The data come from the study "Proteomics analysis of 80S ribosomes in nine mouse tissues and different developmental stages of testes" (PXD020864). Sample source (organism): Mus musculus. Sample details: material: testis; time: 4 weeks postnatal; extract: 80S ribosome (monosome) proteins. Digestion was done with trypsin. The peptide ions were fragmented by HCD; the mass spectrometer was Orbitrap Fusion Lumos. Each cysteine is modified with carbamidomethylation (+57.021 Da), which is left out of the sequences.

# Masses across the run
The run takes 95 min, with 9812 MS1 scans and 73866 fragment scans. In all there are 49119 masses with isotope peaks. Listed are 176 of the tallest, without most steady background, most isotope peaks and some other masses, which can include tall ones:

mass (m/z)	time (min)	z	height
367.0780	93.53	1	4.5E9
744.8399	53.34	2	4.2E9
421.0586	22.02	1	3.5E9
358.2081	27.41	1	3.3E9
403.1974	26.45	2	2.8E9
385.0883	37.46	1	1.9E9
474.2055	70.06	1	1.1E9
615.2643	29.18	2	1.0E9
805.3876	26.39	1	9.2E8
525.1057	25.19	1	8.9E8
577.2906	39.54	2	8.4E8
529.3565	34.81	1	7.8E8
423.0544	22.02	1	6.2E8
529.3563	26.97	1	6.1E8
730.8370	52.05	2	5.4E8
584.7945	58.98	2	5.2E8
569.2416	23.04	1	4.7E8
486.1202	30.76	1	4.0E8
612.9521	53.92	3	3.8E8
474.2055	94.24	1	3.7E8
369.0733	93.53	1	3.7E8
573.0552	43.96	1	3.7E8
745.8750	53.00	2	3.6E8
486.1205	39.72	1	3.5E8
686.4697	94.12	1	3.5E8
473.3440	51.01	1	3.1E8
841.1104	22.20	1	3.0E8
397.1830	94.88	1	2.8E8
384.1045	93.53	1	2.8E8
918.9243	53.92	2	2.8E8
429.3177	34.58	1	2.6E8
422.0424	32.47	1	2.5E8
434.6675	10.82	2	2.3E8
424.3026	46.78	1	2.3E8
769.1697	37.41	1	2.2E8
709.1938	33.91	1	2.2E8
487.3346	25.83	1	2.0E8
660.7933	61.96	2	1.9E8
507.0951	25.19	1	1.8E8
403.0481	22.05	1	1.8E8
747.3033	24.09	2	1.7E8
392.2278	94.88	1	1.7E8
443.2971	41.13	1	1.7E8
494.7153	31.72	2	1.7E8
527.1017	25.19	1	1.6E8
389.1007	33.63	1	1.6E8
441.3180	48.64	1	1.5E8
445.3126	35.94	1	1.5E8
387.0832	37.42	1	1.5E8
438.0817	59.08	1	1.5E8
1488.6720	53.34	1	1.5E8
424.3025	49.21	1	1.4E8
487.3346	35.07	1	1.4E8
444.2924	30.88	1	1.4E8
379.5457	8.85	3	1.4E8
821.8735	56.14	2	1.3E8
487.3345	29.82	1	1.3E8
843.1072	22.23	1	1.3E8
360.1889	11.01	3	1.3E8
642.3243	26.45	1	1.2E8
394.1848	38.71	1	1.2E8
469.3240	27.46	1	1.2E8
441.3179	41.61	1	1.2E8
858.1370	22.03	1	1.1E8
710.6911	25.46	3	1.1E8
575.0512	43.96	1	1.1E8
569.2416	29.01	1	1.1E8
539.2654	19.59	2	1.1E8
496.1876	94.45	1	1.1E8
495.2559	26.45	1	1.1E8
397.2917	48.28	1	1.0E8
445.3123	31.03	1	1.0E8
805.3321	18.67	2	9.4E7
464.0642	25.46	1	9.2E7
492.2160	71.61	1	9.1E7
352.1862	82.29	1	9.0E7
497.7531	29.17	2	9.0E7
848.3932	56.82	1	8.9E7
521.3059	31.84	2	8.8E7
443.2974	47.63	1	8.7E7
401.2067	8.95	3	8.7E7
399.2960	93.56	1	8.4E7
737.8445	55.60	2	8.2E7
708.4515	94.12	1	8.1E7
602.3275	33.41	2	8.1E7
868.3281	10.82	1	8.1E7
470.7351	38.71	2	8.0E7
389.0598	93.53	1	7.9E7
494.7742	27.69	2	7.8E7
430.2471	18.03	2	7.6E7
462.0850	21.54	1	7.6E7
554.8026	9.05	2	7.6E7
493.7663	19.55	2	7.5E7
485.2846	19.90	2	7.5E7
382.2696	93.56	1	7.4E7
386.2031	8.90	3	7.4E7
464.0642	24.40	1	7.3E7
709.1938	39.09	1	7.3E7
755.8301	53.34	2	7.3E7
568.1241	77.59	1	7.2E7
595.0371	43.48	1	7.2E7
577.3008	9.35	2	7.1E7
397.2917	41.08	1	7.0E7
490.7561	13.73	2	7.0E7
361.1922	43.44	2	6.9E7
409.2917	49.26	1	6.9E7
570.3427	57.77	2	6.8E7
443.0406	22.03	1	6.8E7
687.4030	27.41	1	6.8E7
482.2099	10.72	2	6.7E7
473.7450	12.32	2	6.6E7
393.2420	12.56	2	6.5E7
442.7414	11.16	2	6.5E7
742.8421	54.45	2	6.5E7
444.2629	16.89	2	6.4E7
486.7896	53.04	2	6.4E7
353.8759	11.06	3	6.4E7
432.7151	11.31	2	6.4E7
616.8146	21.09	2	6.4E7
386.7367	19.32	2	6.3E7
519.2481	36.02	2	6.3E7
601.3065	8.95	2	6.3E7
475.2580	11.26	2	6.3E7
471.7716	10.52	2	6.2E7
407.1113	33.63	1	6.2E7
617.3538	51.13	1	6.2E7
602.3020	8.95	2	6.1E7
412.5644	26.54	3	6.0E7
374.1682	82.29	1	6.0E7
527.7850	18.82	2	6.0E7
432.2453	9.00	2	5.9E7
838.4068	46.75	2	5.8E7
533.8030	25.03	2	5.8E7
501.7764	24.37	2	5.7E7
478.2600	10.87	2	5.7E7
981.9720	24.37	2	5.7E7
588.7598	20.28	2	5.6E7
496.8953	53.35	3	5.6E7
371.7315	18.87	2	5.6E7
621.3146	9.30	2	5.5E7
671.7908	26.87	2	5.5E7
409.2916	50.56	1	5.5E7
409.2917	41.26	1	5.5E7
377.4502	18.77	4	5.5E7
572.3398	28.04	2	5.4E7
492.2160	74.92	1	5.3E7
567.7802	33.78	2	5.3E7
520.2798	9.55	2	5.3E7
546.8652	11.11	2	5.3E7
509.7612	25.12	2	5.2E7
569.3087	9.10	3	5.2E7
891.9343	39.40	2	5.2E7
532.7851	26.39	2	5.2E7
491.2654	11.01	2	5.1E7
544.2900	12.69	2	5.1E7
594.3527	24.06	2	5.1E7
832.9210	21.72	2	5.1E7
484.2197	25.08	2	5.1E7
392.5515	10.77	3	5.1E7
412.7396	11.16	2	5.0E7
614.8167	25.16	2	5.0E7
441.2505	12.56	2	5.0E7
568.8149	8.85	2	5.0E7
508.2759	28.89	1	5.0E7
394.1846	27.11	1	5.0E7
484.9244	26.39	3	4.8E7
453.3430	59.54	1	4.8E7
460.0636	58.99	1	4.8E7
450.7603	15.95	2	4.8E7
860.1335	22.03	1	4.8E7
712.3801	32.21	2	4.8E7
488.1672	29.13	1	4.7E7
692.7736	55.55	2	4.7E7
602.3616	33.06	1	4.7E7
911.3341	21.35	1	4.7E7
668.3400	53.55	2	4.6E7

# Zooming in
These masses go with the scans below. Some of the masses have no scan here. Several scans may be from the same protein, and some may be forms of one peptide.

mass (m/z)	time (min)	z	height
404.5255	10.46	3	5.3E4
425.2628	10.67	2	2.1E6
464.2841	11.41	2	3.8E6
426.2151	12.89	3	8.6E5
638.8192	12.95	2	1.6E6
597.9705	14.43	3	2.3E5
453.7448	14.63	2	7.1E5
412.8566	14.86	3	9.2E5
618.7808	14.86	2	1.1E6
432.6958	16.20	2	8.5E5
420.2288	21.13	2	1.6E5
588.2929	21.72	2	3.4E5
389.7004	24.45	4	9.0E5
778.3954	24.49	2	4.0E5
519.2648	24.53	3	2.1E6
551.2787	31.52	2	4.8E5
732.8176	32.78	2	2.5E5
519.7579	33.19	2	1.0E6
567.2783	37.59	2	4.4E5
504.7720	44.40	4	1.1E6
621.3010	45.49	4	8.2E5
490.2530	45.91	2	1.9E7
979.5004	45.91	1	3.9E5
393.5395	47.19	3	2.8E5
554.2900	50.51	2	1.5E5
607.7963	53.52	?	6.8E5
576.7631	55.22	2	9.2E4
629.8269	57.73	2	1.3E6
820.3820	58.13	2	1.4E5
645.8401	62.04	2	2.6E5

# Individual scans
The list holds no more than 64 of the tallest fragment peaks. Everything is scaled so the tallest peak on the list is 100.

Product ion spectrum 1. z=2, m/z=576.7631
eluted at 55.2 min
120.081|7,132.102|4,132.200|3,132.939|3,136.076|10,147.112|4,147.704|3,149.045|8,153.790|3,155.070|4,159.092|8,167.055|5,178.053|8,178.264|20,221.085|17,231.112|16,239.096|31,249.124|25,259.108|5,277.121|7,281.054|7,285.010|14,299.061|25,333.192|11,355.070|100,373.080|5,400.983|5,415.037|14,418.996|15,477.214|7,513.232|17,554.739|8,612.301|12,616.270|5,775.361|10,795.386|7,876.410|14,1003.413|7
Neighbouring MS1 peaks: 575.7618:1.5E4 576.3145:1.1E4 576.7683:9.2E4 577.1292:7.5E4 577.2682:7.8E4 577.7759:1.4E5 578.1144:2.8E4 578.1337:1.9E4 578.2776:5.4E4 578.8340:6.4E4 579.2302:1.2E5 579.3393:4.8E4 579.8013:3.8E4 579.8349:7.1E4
Ion assignments: y1 at 132.102; y4 at 513.232; y5 at 612.301; y6 at 775.361; y7 at 876.410; b2 at 277.121; b2-18 at 259.108; b8-18 at 1003.413; a2 at 249.124; immonium F at 120.081; immonium Y at 136.076
Match: EFTYVHDEL
Reliability: 99%
Other possibilities: none found
Source protein: Peptidyl-prolyl cis-trans isomerase FKBP14 (Fkbp14, P59024)

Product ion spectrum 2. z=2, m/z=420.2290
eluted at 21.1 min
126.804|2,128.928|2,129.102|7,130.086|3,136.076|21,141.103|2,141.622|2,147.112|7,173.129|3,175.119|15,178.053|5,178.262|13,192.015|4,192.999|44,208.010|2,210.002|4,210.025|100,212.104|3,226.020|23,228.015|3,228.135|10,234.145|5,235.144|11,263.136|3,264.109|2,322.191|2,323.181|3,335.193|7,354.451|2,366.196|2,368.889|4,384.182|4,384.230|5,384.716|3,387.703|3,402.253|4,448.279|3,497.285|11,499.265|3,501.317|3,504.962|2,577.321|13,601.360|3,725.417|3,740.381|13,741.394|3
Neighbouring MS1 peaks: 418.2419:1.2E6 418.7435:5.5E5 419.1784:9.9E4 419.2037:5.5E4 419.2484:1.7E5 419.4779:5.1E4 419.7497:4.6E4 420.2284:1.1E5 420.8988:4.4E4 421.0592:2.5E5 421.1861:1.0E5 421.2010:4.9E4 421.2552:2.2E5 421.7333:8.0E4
Ion assignments: y1 at 147.112; y2 at 234.145; y3 at 335.193; y4 at 448.279; y5 at 577.321; y6 at 740.381; b2 at 263.136; y1-18 at 129.102; y1-17 at 130.086; a2 at 235.144; immonium Y at 136.076
Match: VYELTSK
Reliability: 99%
Other possibilities: none found
Source protein: Microprocessor complex subunit DGCR8 (Dgcr8, Q9EQM6)

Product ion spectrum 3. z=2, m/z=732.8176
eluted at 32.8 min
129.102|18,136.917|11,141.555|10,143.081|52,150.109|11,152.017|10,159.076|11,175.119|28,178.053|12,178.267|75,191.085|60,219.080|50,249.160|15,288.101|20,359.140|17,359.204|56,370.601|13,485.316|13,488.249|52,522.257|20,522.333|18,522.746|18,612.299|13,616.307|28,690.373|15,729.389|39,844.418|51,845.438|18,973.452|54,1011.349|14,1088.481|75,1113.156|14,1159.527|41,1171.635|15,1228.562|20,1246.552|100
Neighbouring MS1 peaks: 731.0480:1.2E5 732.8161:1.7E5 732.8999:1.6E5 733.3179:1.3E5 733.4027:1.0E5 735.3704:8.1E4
Ion assignments: y1 at 175.119; y3 at 359.204; y4 at 488.249; y5 at 616.307; y6 at 729.389; y7 at 844.418; y8 at 973.452; y9 at 1088.481; y10 at 1159.527; y11 at 1246.552; b2 at 219.080; y11-18 at 1228.562; b3-18 at 288.101; b4-18 at 359.140; a2 at 191.085; int SA at 159.076
Match: SMSADEDLQEPSR
Reliability: 99%
Other possibilities: none found
Source protein: Negative elongation factor E (Nelfe, P19426)

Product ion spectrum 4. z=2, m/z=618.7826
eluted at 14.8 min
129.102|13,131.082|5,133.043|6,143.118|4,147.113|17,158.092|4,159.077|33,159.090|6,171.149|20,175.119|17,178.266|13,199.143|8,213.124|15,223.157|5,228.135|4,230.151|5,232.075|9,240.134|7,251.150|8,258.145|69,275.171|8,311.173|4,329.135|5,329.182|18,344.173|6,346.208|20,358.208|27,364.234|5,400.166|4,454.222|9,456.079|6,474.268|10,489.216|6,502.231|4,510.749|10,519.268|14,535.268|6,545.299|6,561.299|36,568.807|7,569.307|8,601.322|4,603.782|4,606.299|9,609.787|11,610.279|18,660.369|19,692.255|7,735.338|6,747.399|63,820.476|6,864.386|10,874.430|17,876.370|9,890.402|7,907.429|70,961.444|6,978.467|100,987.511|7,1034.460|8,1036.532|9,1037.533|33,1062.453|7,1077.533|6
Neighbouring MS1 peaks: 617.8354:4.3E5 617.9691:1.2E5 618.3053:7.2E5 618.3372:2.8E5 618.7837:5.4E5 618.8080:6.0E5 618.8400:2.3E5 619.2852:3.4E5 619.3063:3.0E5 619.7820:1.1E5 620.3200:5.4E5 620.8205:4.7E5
Ion assignments: y1 at 175.119; y4 at 535.268; y5 at 606.299; y6 at 735.338; y7 at 864.386; y8^2+ at 510.749; b4 at 502.231; b8 at 876.370; b9 at 1062.453; y1-17 at 158.092; y2-17 at 344.173; a9 at 1034.460; p-18^2+ at 609.787; p-17^2+ at 610.279; immonium W at 159.090
Match: SEREEASSWR
Reliability: 90%
Other possibilities: none found
Source protein: Eukaryotic translation initiation factor 3 subunit A (Eif3a, P23116)
Probable co-eluting peptide: TGVACSVSQAQK, 2+, precursor 618.31. Ions: y1 at 147.113; b2 at 159.077; b3 at 258.145; y2 at 275.171; b4 at 329.182; y3 at 346.208; y4 at 474.268; b5 at 489.216; y5 at 561.299; y6 at 660.369; y7 at 747.399; b9 at 890.402; y8 at 907.429; b10 at 961.444; y9 at 978.467; y10 at 1077.533

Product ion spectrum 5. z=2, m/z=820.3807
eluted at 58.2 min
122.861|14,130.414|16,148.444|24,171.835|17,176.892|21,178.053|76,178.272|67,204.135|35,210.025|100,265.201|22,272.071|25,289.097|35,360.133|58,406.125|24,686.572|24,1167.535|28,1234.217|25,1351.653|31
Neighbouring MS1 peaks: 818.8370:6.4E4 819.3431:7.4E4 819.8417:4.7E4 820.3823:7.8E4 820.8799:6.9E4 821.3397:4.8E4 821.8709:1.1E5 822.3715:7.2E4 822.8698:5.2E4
Ion assignments: y2 at 204.135; y10 at 1167.535; y12 at 1351.653; b2 at 289.097; b3 at 360.133; b2-17 at 272.071
Match: CQALNDQCVSLFGK
Reliability: 90%
Other possibilities: none found
Source protein: Disintegrin and metalloproteinase domain-containing protein 18 (Adam18, Q9R157)

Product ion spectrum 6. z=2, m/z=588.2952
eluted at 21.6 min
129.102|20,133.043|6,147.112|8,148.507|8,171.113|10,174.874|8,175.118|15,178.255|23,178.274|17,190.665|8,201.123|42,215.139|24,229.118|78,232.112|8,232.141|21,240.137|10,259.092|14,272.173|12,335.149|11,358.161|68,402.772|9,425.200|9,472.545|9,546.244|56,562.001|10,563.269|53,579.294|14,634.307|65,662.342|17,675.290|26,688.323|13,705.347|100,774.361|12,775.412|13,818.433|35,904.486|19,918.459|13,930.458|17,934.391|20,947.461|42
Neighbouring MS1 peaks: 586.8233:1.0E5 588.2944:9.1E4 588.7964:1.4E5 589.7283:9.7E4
Ion assignments: y1 at 175.118; y2 at 335.149; y4 at 563.269; y5 at 634.307; y6 at 705.347; y7 at 818.433; y8 at 947.461; b2 at 229.118; b3 at 358.161; y4-17 at 546.244; y6-17 at 688.323; y8-17 at 930.458; a2 at 201.123; p-18^2+ at 579.294; int EE at 259.092; immonium C(cam) at 133.043
Match: VEEIAAGK(carb)CR
Reliability: 90%
Other possibilities: none found
Source protein: Large ribosomal subunit protein eL20 (Rpl18a, P62717)

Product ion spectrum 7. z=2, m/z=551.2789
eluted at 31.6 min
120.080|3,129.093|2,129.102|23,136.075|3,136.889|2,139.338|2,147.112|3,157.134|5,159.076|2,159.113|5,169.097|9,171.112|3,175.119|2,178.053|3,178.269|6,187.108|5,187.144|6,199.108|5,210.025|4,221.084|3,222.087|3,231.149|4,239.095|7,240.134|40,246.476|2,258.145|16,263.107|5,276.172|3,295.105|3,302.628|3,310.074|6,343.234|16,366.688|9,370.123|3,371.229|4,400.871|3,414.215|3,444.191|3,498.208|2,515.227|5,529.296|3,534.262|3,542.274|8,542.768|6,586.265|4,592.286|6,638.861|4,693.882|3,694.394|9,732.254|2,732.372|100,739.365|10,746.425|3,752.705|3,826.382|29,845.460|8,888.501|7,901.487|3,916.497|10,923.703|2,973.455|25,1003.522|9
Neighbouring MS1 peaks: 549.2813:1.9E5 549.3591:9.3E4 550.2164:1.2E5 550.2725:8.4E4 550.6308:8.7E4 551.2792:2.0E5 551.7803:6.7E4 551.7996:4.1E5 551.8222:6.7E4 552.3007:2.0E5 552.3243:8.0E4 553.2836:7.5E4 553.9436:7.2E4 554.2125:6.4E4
Ion assignments: y1 at 175.119; y5 at 592.286; y6 at 739.365; y7 at 826.382; y8 at 973.455; b2 at 276.172; p-18^2+ at 542.274; p-17^2+ at 542.768; immonium F at 120.080
Match: KFSFGTCVR
Reliability: 99%
Other possibilities: none found
Source protein: ATP-dependent RNA helicase DDX4 (Ddx4, Q61496)
Probable co-eluting peptide: VSAIPTNMAAK, 2+, precursor 551.80. Ions: y1 at 147.112; b2 at 187.108; b3 at 258.145; b4 at 371.229; y7 at 732.372; y9 at 916.497; y10 at 1003.522

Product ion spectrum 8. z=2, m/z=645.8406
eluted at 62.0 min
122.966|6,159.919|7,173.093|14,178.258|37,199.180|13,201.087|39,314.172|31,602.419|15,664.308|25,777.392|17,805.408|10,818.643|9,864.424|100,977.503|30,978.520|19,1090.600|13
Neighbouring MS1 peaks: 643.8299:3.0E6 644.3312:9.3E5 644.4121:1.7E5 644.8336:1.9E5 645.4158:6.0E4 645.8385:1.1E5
Ion assignments: y5 at 664.308; y6 at 777.392; y7 at 864.424; y8 at 977.503; y9 at 1090.600; b2 at 201.087; b3 at 314.172; a2 at 173.093
Match: AELLSLTQMER
Reliability: 99%
Other possibilities: none found
Source protein: Zinc finger protein RFP (Trim27, Q62158)

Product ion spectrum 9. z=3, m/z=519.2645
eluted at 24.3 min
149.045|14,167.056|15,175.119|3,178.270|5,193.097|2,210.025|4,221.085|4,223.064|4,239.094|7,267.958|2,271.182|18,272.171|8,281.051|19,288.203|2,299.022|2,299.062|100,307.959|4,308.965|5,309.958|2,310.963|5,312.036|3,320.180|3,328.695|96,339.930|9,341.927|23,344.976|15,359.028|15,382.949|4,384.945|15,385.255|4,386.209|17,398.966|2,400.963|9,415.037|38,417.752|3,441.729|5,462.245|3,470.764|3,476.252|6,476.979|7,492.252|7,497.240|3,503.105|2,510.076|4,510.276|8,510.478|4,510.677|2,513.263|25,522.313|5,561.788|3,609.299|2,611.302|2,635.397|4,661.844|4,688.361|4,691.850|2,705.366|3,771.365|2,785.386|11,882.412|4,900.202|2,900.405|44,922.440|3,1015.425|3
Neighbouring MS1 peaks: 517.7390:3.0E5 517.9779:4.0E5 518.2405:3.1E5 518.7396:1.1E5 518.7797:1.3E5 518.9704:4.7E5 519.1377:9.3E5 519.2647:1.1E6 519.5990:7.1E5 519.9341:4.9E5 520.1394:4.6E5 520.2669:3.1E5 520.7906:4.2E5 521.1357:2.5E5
Ion assignments: y1 at 175.119; y2 at 272.171; y3 at 385.255; y4^2+ at 271.182; y5^2+ at 328.695; y6^2+ at 386.209; y8^2+ at 492.252; y12^3+ at 476.252; b7 at 785.386; b8 at 900.405; b9 at 1015.425; y5-17^2+ at 320.180; y9-17^2+ at 561.788; y11-17^2+ at 661.844; y12-17^2+ at 705.366; p-18^3+ at 513.263
Match: ESSLRPDDDRIPR
Reliability: 99%
Other possibilities: none found
Source protein: Eukaryotic translation initiation factor 3 subunit A (Eif3a, P23116)

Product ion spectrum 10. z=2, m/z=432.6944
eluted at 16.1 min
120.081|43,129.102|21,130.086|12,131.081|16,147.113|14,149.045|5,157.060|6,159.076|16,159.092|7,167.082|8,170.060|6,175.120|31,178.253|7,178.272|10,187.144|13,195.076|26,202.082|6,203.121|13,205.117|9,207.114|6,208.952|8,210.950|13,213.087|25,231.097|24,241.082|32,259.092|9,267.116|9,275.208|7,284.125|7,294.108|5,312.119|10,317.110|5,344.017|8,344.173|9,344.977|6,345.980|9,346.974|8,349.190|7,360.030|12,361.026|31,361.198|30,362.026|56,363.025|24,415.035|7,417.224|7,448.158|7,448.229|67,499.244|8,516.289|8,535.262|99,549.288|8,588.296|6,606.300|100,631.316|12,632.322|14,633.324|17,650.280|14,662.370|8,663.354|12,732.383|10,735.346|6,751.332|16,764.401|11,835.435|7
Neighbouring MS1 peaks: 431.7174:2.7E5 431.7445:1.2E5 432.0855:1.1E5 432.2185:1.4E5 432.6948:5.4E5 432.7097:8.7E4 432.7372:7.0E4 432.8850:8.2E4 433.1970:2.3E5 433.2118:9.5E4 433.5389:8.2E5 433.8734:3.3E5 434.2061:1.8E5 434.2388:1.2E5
Relative to scan 4, this peptide measures about 372.18 Da lighter. Recurring here: that scan's y1, y4, y5 and y6.
Ion assignments: y1 at 175.120; y2 at 361.198; y3 at 448.229; y4 at 535.262; y5 at 606.300; y6 at 735.346; b2 at 259.092; y2-17 at 344.173; y5-18 at 588.296; b2-18 at 241.082; b3-18 at 312.119; a2 at 231.097; int AS-28 at 131.081; int AS at 159.076; immonium W at 159.092
Match: EEASSWR
Reliability: 99%
Other possibilities: none found
Source protein: Eukaryotic translation initiation factor 3 subunit A (Eif3a, P23116)

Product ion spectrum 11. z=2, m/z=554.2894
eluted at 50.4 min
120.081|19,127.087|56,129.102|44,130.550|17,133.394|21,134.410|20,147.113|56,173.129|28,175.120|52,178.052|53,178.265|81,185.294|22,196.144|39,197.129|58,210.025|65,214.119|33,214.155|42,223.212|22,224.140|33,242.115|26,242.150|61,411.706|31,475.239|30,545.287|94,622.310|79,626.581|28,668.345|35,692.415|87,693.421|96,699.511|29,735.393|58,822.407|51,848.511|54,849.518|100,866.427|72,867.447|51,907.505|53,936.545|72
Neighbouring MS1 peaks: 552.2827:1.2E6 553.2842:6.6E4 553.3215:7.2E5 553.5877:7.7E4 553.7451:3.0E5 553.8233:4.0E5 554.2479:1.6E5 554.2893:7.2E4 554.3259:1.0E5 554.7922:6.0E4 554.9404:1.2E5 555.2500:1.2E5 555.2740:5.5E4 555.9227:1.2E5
Ion assignments: y1 at 175.120; y3 at 475.239; y4 at 622.310; y5 at 735.393; y6 at 866.427; b2 at 242.150; b2-18 at 224.140; a2 at 214.155; p-18^2+ at 545.287; immonium F at 120.081
Match: QLMLFYHR
Reliability: 99%
Other possibilities: none found
Source protein: Cilia- and flagella-associated protein 298 (Cfap298, Q8BL95)

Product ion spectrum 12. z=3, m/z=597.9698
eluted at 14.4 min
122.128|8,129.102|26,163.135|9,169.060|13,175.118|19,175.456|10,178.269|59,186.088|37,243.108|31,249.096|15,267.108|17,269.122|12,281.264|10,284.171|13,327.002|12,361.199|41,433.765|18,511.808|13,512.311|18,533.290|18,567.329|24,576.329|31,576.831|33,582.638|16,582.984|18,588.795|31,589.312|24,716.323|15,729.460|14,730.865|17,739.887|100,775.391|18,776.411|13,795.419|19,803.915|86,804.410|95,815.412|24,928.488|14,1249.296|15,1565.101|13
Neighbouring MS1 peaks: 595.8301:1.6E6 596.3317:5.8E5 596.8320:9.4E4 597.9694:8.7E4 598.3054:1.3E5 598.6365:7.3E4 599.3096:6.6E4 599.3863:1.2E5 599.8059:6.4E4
Ion assignments: y2 at 284.171; y6 at 716.323; y8 at 928.488; y13^2+ at 739.887; y14^2+ at 775.391; y15^2+ at 803.915; b2 at 186.088; b3 at 243.108; y1-18 at 129.102; y13-18^2+ at 730.865; b2-17 at 169.060; y15^2+ isotope at 804.410
Match: GQGAPAREPVISSEEHK
Reliability: 90%
Other possibilities: none found
Source protein: Cilia- and flagella-associated protein 298 (Cfap298, Q8BL95)

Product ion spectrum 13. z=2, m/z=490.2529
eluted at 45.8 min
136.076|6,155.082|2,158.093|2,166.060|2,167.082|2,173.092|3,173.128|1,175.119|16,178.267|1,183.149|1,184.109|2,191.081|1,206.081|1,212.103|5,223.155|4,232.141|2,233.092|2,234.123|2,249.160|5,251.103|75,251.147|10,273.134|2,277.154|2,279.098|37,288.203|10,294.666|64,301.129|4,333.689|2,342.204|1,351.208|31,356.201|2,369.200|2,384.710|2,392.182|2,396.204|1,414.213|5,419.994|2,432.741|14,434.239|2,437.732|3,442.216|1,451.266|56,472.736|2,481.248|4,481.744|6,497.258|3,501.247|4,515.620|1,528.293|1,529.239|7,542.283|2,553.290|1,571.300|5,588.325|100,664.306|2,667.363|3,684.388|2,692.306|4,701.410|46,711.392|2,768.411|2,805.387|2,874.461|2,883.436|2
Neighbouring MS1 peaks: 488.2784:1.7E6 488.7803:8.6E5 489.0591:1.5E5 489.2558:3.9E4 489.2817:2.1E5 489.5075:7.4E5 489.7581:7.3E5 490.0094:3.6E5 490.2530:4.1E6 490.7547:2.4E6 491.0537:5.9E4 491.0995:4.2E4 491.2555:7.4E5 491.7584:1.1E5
Ion assignments: y1 at 175.119; y2 at 288.203; y3 at 451.266; y4 at 588.325; y4^2+ at 294.666; y5 at 701.410; y5^2+ at 351.208; y6^2+ at 432.741; b2 at 279.098; b3 at 392.182; b4 at 529.239; b5 at 692.306; b6 at 805.387; y1-17 at 158.093; y3-17 at 434.239; y4-17 at 571.300; y5-17 at 684.388; a2 at 251.103; a4 at 501.247; a5 at 664.306; p-18^2+ at 481.248; p-17^2+ at 481.744; int YL-28 at 249.160; int HY-28 at 273.134; int YL at 277.154; int HY at 301.129; int YLH at 414.213; immonium Y at 136.076
Match: DYLHYIR
Reliability: 99%
Other possibilities: none found
Source protein: Small ribosomal subunit protein uS17 (Rps11, P62281)
Probable co-eluting peptide: EAPNPIHLTVDTGLQHGR, 4+, precursor 489.51. Ions: y2 at 232.141; y3 at 369.200; y4 at 497.258; y6 at 667.363; y7 at 768.411; y8 at 883.436

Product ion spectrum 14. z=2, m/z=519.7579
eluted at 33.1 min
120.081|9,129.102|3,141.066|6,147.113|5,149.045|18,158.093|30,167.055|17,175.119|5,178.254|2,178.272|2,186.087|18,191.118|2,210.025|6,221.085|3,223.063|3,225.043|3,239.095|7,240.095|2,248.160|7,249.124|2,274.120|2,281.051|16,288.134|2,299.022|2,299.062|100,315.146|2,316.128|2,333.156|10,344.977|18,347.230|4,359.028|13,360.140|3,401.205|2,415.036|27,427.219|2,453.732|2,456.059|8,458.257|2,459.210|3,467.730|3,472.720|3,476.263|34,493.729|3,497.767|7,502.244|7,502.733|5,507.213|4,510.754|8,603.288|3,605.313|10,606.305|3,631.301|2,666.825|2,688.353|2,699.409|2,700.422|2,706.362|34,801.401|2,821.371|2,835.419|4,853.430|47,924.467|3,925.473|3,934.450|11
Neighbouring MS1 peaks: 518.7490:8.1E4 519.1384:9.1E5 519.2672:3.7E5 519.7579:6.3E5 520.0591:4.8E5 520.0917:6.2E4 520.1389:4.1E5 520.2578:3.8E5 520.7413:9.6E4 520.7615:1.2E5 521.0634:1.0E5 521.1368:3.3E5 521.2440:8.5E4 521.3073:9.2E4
Ion assignments: y1 at 147.113; y2 at 248.160; y3 at 347.230; y5 at 605.313; y6 at 706.362; y7 at 853.430; y7^2+ at 427.219; y8 at 924.467; b2 at 186.087; b3 at 333.156; y1-18 at 129.102; y4-18 at 458.257; y6-18 at 688.353; y7-18 at 835.419; y8-18^2+ at 453.732; b3-18 at 315.146; b3-17 at 316.128; a2 at 158.093; p-18^2+ at 510.754; int FT at 249.124; int TEE at 360.140; int TEEV at 459.210; immonium F at 120.081; y8 isotope at 925.473
Match: NAFTEEVTK
Reliability: 99%
Other possibilities: none found
Source protein: Dehydrogenase/reductase SDR family member 7 (Dhrs7, Q9CXR1)

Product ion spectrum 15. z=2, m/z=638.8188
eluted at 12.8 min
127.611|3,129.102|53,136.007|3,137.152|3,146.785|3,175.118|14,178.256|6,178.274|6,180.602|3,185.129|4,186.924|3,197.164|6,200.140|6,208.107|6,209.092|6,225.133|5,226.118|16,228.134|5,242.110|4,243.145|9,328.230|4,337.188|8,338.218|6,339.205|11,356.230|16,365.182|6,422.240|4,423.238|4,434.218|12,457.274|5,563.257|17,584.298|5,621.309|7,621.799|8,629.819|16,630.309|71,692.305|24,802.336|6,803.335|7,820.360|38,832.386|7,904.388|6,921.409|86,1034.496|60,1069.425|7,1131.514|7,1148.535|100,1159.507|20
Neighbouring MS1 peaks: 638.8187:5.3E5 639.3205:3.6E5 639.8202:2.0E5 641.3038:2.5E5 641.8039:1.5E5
Ion assignments: y1 at 175.118; y3 at 434.218; y4 at 563.257; y5 at 692.305; y6 at 820.360; y7 at 921.409; y8 at 1034.496; y9 at 1148.535; b2 at 243.145; b3 at 356.230; b4 at 457.274; y6-17 at 803.335; y7-17 at 904.388; y9-17 at 1131.514; b2-18 at 225.133; b2-17 at 226.118; b3-18 at 338.218; b3-17 at 339.205; a3 at 328.230; p-18^2+ at 629.819; p-17^2+ at 630.309; int NL-28 at 200.140; int NL at 228.134
Match: KNLTQEEMQR
Reliability: 99%
Other possibilities: none found
Source protein: Eukaryotic translation initiation factor 3 subunit A (Eif3a, P23116)

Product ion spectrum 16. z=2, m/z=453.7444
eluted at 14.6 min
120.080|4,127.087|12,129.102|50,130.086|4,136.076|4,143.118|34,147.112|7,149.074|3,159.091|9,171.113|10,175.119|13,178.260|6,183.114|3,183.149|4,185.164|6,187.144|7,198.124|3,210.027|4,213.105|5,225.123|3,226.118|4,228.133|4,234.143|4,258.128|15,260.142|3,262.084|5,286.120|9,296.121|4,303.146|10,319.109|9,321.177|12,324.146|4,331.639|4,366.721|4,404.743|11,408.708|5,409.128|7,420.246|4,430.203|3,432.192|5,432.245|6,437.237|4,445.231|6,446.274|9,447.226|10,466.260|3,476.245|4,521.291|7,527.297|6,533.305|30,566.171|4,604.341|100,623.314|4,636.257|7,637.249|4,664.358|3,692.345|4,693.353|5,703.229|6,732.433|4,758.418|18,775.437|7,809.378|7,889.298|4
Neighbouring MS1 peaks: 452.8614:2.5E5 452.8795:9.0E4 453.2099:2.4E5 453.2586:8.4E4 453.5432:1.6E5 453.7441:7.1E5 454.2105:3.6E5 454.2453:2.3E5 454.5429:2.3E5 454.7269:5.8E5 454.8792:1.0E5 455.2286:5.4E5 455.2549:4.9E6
Ion assignments: y1 at 175.119; y4 at 446.274; y5 at 533.305; y6 at 604.341; y7 at 732.433; y7^2+ at 366.721; b2 at 303.146; b2-17 at 286.120; p-17^2+ at 445.231
Match: (carb)-MKASGTLR
Reliability: 45%
Other possibilities: MK(carb)ASGTLR 40%
These differ only in where the modification sits.
Source protein: Large ribosomal subunit protein eL20 (Rpl18a, P62717)

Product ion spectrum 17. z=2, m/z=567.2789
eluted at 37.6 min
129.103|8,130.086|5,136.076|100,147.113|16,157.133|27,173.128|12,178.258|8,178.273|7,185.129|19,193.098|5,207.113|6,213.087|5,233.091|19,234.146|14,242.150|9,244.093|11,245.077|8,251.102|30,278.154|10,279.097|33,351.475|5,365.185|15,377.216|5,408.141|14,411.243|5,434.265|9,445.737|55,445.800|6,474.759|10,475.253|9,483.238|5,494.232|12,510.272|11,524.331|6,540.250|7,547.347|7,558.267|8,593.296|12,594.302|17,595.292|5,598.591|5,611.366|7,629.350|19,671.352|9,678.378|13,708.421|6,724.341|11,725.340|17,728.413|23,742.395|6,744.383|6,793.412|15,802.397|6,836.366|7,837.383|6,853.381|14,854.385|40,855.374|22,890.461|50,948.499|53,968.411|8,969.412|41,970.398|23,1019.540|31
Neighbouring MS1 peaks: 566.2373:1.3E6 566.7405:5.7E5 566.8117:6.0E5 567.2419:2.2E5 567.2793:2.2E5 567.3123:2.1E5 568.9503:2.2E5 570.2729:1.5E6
Ion assignments: y1 at 147.113; y2 at 234.146; y4 at 434.265; y5 at 547.347; y6 at 678.378; y7 at 793.412; y8 at 890.461; y8^2+ at 445.737; b3 at 244.093; y1-18 at 129.103; y1-17 at 130.086; p-18^2+ at 558.267
Match: GGEPDMLTVSK
Reliability: 99%
Other possibilities: none found
Source protein: Nucleolar GTP-binding protein 2 (Gnl2, Q99LH1)
Probable co-eluting peptide: YDEMVESMK, 2+, precursor 566.24. Ions: y2 at 278.154; b2 at 279.097; y3 at 365.185; b3 at 408.141; y4 at 494.232; y5 at 593.296; y6 at 724.341; y7 at 853.381; y8 at 968.411

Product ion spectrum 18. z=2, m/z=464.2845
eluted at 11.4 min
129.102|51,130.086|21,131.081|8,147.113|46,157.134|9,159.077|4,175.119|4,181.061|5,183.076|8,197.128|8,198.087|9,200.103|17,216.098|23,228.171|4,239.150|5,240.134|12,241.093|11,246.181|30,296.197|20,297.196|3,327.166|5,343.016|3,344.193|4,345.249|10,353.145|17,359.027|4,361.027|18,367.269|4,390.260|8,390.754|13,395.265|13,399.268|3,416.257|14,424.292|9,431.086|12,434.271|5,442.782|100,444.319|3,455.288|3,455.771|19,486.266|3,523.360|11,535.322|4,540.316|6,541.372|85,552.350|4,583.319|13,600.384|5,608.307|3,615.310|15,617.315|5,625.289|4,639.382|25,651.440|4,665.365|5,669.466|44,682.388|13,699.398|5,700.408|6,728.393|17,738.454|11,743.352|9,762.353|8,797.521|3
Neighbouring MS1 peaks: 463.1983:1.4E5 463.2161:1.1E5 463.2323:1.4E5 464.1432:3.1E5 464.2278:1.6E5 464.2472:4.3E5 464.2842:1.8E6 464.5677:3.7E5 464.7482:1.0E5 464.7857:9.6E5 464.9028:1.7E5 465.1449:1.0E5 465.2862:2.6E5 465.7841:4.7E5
Ion assignments: y1 at 147.113; y2 at 246.181; y3 at 345.249; b5 at 583.319; b6 at 682.388; y1-18 at 129.102; y1-17 at 130.086; y2-18 at 228.171; b6-17 at 665.365; p-17^2+ at 455.771
Match: QNINIVVK
Reliability: 85%
Other possibilities: none found
Source protein: Intermembrane lipid transfer protein VPS13C (Vps13c, Q8BX70)

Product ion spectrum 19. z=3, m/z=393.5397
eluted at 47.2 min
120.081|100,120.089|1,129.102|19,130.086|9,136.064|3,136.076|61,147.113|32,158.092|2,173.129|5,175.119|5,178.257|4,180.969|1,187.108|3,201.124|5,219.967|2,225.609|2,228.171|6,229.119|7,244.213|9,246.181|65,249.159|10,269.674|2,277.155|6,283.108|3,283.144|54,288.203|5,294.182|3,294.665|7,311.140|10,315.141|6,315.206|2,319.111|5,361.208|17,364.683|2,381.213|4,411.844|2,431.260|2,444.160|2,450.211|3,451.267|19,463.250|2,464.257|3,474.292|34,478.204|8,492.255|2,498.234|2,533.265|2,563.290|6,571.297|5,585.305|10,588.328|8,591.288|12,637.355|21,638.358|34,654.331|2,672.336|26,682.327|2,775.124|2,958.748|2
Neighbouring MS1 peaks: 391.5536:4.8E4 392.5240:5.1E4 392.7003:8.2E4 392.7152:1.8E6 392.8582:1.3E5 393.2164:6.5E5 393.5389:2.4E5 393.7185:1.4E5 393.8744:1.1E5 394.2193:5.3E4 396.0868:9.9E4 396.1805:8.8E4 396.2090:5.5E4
Ion assignments: y1 at 175.119; y2 at 288.203; y3 at 451.267; y4 at 588.328; y4^2+ at 294.665; b2 at 315.141; b3 at 478.204; b4 at 591.288; y1-17 at 158.092; y4-17 at 571.297; a3 at 450.211; immonium Y at 136.076
Match: (carb)-RDYLHYIR
Reliability: 25%
Other possibilities: none found
Source protein: Small ribosomal subunit protein uS17 (Rps11, P62281), if the peptide is right

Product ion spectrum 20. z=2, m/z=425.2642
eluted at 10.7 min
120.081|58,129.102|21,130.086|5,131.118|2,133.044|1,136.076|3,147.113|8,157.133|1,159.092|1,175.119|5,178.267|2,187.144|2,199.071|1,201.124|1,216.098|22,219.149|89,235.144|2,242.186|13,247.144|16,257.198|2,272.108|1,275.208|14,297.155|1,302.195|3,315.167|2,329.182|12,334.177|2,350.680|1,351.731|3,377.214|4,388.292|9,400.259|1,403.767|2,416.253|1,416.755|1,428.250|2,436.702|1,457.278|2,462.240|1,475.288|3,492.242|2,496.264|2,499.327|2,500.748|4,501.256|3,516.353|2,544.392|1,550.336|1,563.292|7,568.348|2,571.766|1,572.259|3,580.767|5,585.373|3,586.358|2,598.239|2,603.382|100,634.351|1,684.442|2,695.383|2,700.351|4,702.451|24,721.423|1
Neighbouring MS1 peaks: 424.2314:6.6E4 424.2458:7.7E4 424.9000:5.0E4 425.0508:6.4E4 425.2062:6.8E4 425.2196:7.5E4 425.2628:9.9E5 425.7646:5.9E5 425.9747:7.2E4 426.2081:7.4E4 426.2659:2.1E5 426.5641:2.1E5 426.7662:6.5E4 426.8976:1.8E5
Ion assignments: y1 at 147.113; y2 at 275.208; y3 at 388.292; y4 at 516.353; y5 at 603.382; y5^2+ at 302.195; y6 at 702.451; y6^2+ at 351.731; b2 at 247.144; b3 at 334.177; b4 at 462.240; y1-18 at 129.102; y1-17 at 130.086; y2-18 at 257.198; y4-17 at 499.327; y5-18 at 585.373; y5-17 at 586.358; y6-18 at 684.442; a2 at 219.149; int SQ at 216.098; int LK at 242.186; int VSQ-18 at 297.155; int VSQ at 315.167; int SQL at 329.182; int VSQL at 428.250; int SQLK at 457.278; immonium F at 120.081
Match: FVSQLKK
Reliability: 99%
Other possibilities: none found
Source protein: Large ribosomal subunit protein eL20 (Rpl18a, P62717)

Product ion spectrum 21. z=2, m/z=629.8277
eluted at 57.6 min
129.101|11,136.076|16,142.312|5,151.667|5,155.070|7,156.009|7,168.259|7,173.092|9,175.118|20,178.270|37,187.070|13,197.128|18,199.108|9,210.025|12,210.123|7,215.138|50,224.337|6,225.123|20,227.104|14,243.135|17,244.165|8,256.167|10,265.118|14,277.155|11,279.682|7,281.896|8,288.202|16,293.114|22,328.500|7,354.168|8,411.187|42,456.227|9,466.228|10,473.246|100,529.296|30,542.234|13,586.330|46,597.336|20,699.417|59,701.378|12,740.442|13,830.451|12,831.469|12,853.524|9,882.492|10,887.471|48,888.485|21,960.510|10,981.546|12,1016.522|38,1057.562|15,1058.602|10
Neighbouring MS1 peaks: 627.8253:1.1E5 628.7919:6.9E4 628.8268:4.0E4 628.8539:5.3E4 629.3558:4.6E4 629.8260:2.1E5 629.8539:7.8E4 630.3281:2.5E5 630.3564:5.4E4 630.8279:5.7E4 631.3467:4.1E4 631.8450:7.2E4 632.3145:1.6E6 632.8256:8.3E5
Ion assignments: y1 at 175.118; y4 at 473.246; y5 at 586.330; y6 at 699.417; y7 at 830.451; y8 at 887.471; y9 at 1016.522; b2 at 243.135; y4-17 at 456.227; b2-18 at 225.123; b3-18 at 354.168; b4-18 at 411.187; b5-18 at 542.234; a2 at 215.138; int EG at 187.070
Match: ELEGMLLPSNR
Reliability: 99%
Other possibilities: none found
Source protein: Protein OS-9 (Os9, Q8K2C7)

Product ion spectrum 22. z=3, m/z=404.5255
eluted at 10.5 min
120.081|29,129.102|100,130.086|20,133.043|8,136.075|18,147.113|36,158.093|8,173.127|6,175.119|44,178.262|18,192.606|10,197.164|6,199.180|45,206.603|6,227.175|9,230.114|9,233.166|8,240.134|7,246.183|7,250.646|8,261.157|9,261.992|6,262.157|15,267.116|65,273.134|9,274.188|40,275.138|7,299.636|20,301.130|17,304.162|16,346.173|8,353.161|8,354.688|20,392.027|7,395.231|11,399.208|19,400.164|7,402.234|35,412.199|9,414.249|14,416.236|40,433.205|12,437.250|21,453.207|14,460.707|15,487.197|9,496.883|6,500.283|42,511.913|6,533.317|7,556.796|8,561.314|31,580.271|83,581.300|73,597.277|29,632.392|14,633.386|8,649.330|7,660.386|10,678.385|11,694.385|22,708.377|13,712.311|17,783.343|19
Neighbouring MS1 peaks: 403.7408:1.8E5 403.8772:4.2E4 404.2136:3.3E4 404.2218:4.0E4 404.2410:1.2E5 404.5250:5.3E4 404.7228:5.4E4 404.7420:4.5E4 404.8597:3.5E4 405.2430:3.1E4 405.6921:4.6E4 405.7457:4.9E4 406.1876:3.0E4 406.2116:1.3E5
Ion assignments: y1 at 175.119; y2 at 274.188; y3 at 437.250; y4 at 597.277; y5 at 712.311; y6 at 783.343; y7^2+ at 460.707; y1-17 at 158.093; b2-17 at 275.138; b3-17 at 412.199; b3-17^2+ at 206.603; b5-17^2+ at 299.636; int YHAD at 487.197; immonium C(cam) at 133.043; immonium Y at 136.075
Match: KYHADCYVR
Reliability: 99%
Other possibilities: none found
Source protein: 1-acyl-sn-glycerol-3-phosphate acyltransferase delta (Agpat4, Q8K4X7)

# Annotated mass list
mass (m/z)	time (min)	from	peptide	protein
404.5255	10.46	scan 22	KYHADCYVR	Agpat4
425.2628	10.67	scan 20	FVSQLKK	Rpl18a
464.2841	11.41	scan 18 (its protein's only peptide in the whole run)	QNINIVVK	Vps13c (rests on one peptide)
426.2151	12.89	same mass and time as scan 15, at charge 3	KNLTQEEMQR	Eif3a
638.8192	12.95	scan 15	KNLTQEEMQR	Eif3a
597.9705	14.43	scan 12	GQGAPAREPVISSEEHK	Cfap298
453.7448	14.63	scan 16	(carb)-MKASGTLR (site uncertain)	Rpl18a
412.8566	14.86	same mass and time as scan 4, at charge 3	SEREEASSWR	Eif3a
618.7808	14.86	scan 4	SEREEASSWR	Eif3a
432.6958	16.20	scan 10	EEASSWR	Eif3a
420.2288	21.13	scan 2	VYELTSK	Dgcr8
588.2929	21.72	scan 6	VEEIAAGK(carb)CR	Rpl18a
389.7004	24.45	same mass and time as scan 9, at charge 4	ESSLRPDDDRIPR	Eif3a
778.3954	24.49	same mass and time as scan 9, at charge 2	ESSLRPDDDRIPR	Eif3a
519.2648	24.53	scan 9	ESSLRPDDDRIPR	Eif3a
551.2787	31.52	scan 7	KFSFGTCVR	Ddx4
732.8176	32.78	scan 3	SMSADEDLQEPSR	Nelfe
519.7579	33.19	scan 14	NAFTEEVTK	Dhrs7
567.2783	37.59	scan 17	GGEPDMLTVSK	Gnl2
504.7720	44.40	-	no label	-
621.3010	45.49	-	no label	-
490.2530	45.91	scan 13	DYLHYIR	Rps11
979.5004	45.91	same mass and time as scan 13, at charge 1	DYLHYIR	Rps11
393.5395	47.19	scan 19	(carb)-RDYLHYIR (only a guess)	Rps11, if the peptide is right
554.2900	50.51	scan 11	QLMLFYHR	Cfap298
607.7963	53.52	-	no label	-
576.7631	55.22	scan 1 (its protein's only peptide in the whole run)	EFTYVHDEL	Fkbp14 (rests on one peptide)
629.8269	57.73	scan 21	ELEGMLLPSNR	Os9
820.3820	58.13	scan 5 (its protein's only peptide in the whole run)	CQALNDQCVSLFGK	Adam18 (rests on one peptide)
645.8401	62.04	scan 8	AELLSLTQMER	Trim27

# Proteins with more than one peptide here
- Scans 4, 9, 10 and 15: 4 peptides of Eukaryotic translation initiation factor 3 subunit A (Eif3a, P23116). These scans cover residues 308-317, 947-959 and 1266-1275 of its 1344 residues.
- Scans 6, 16 and 20: 3 peptides of Large ribosomal subunit protein eL20 (Rpl18a, P62717). These scans cover residues 1-8, 47-53 and 129-138 of its 176 residues.
- Scans 11 and 12: 2 peptides of Cilia- and flagella-associated protein 298 (Cfap298, Q8BL95). These scans cover residues 224-248 of its 290 residues.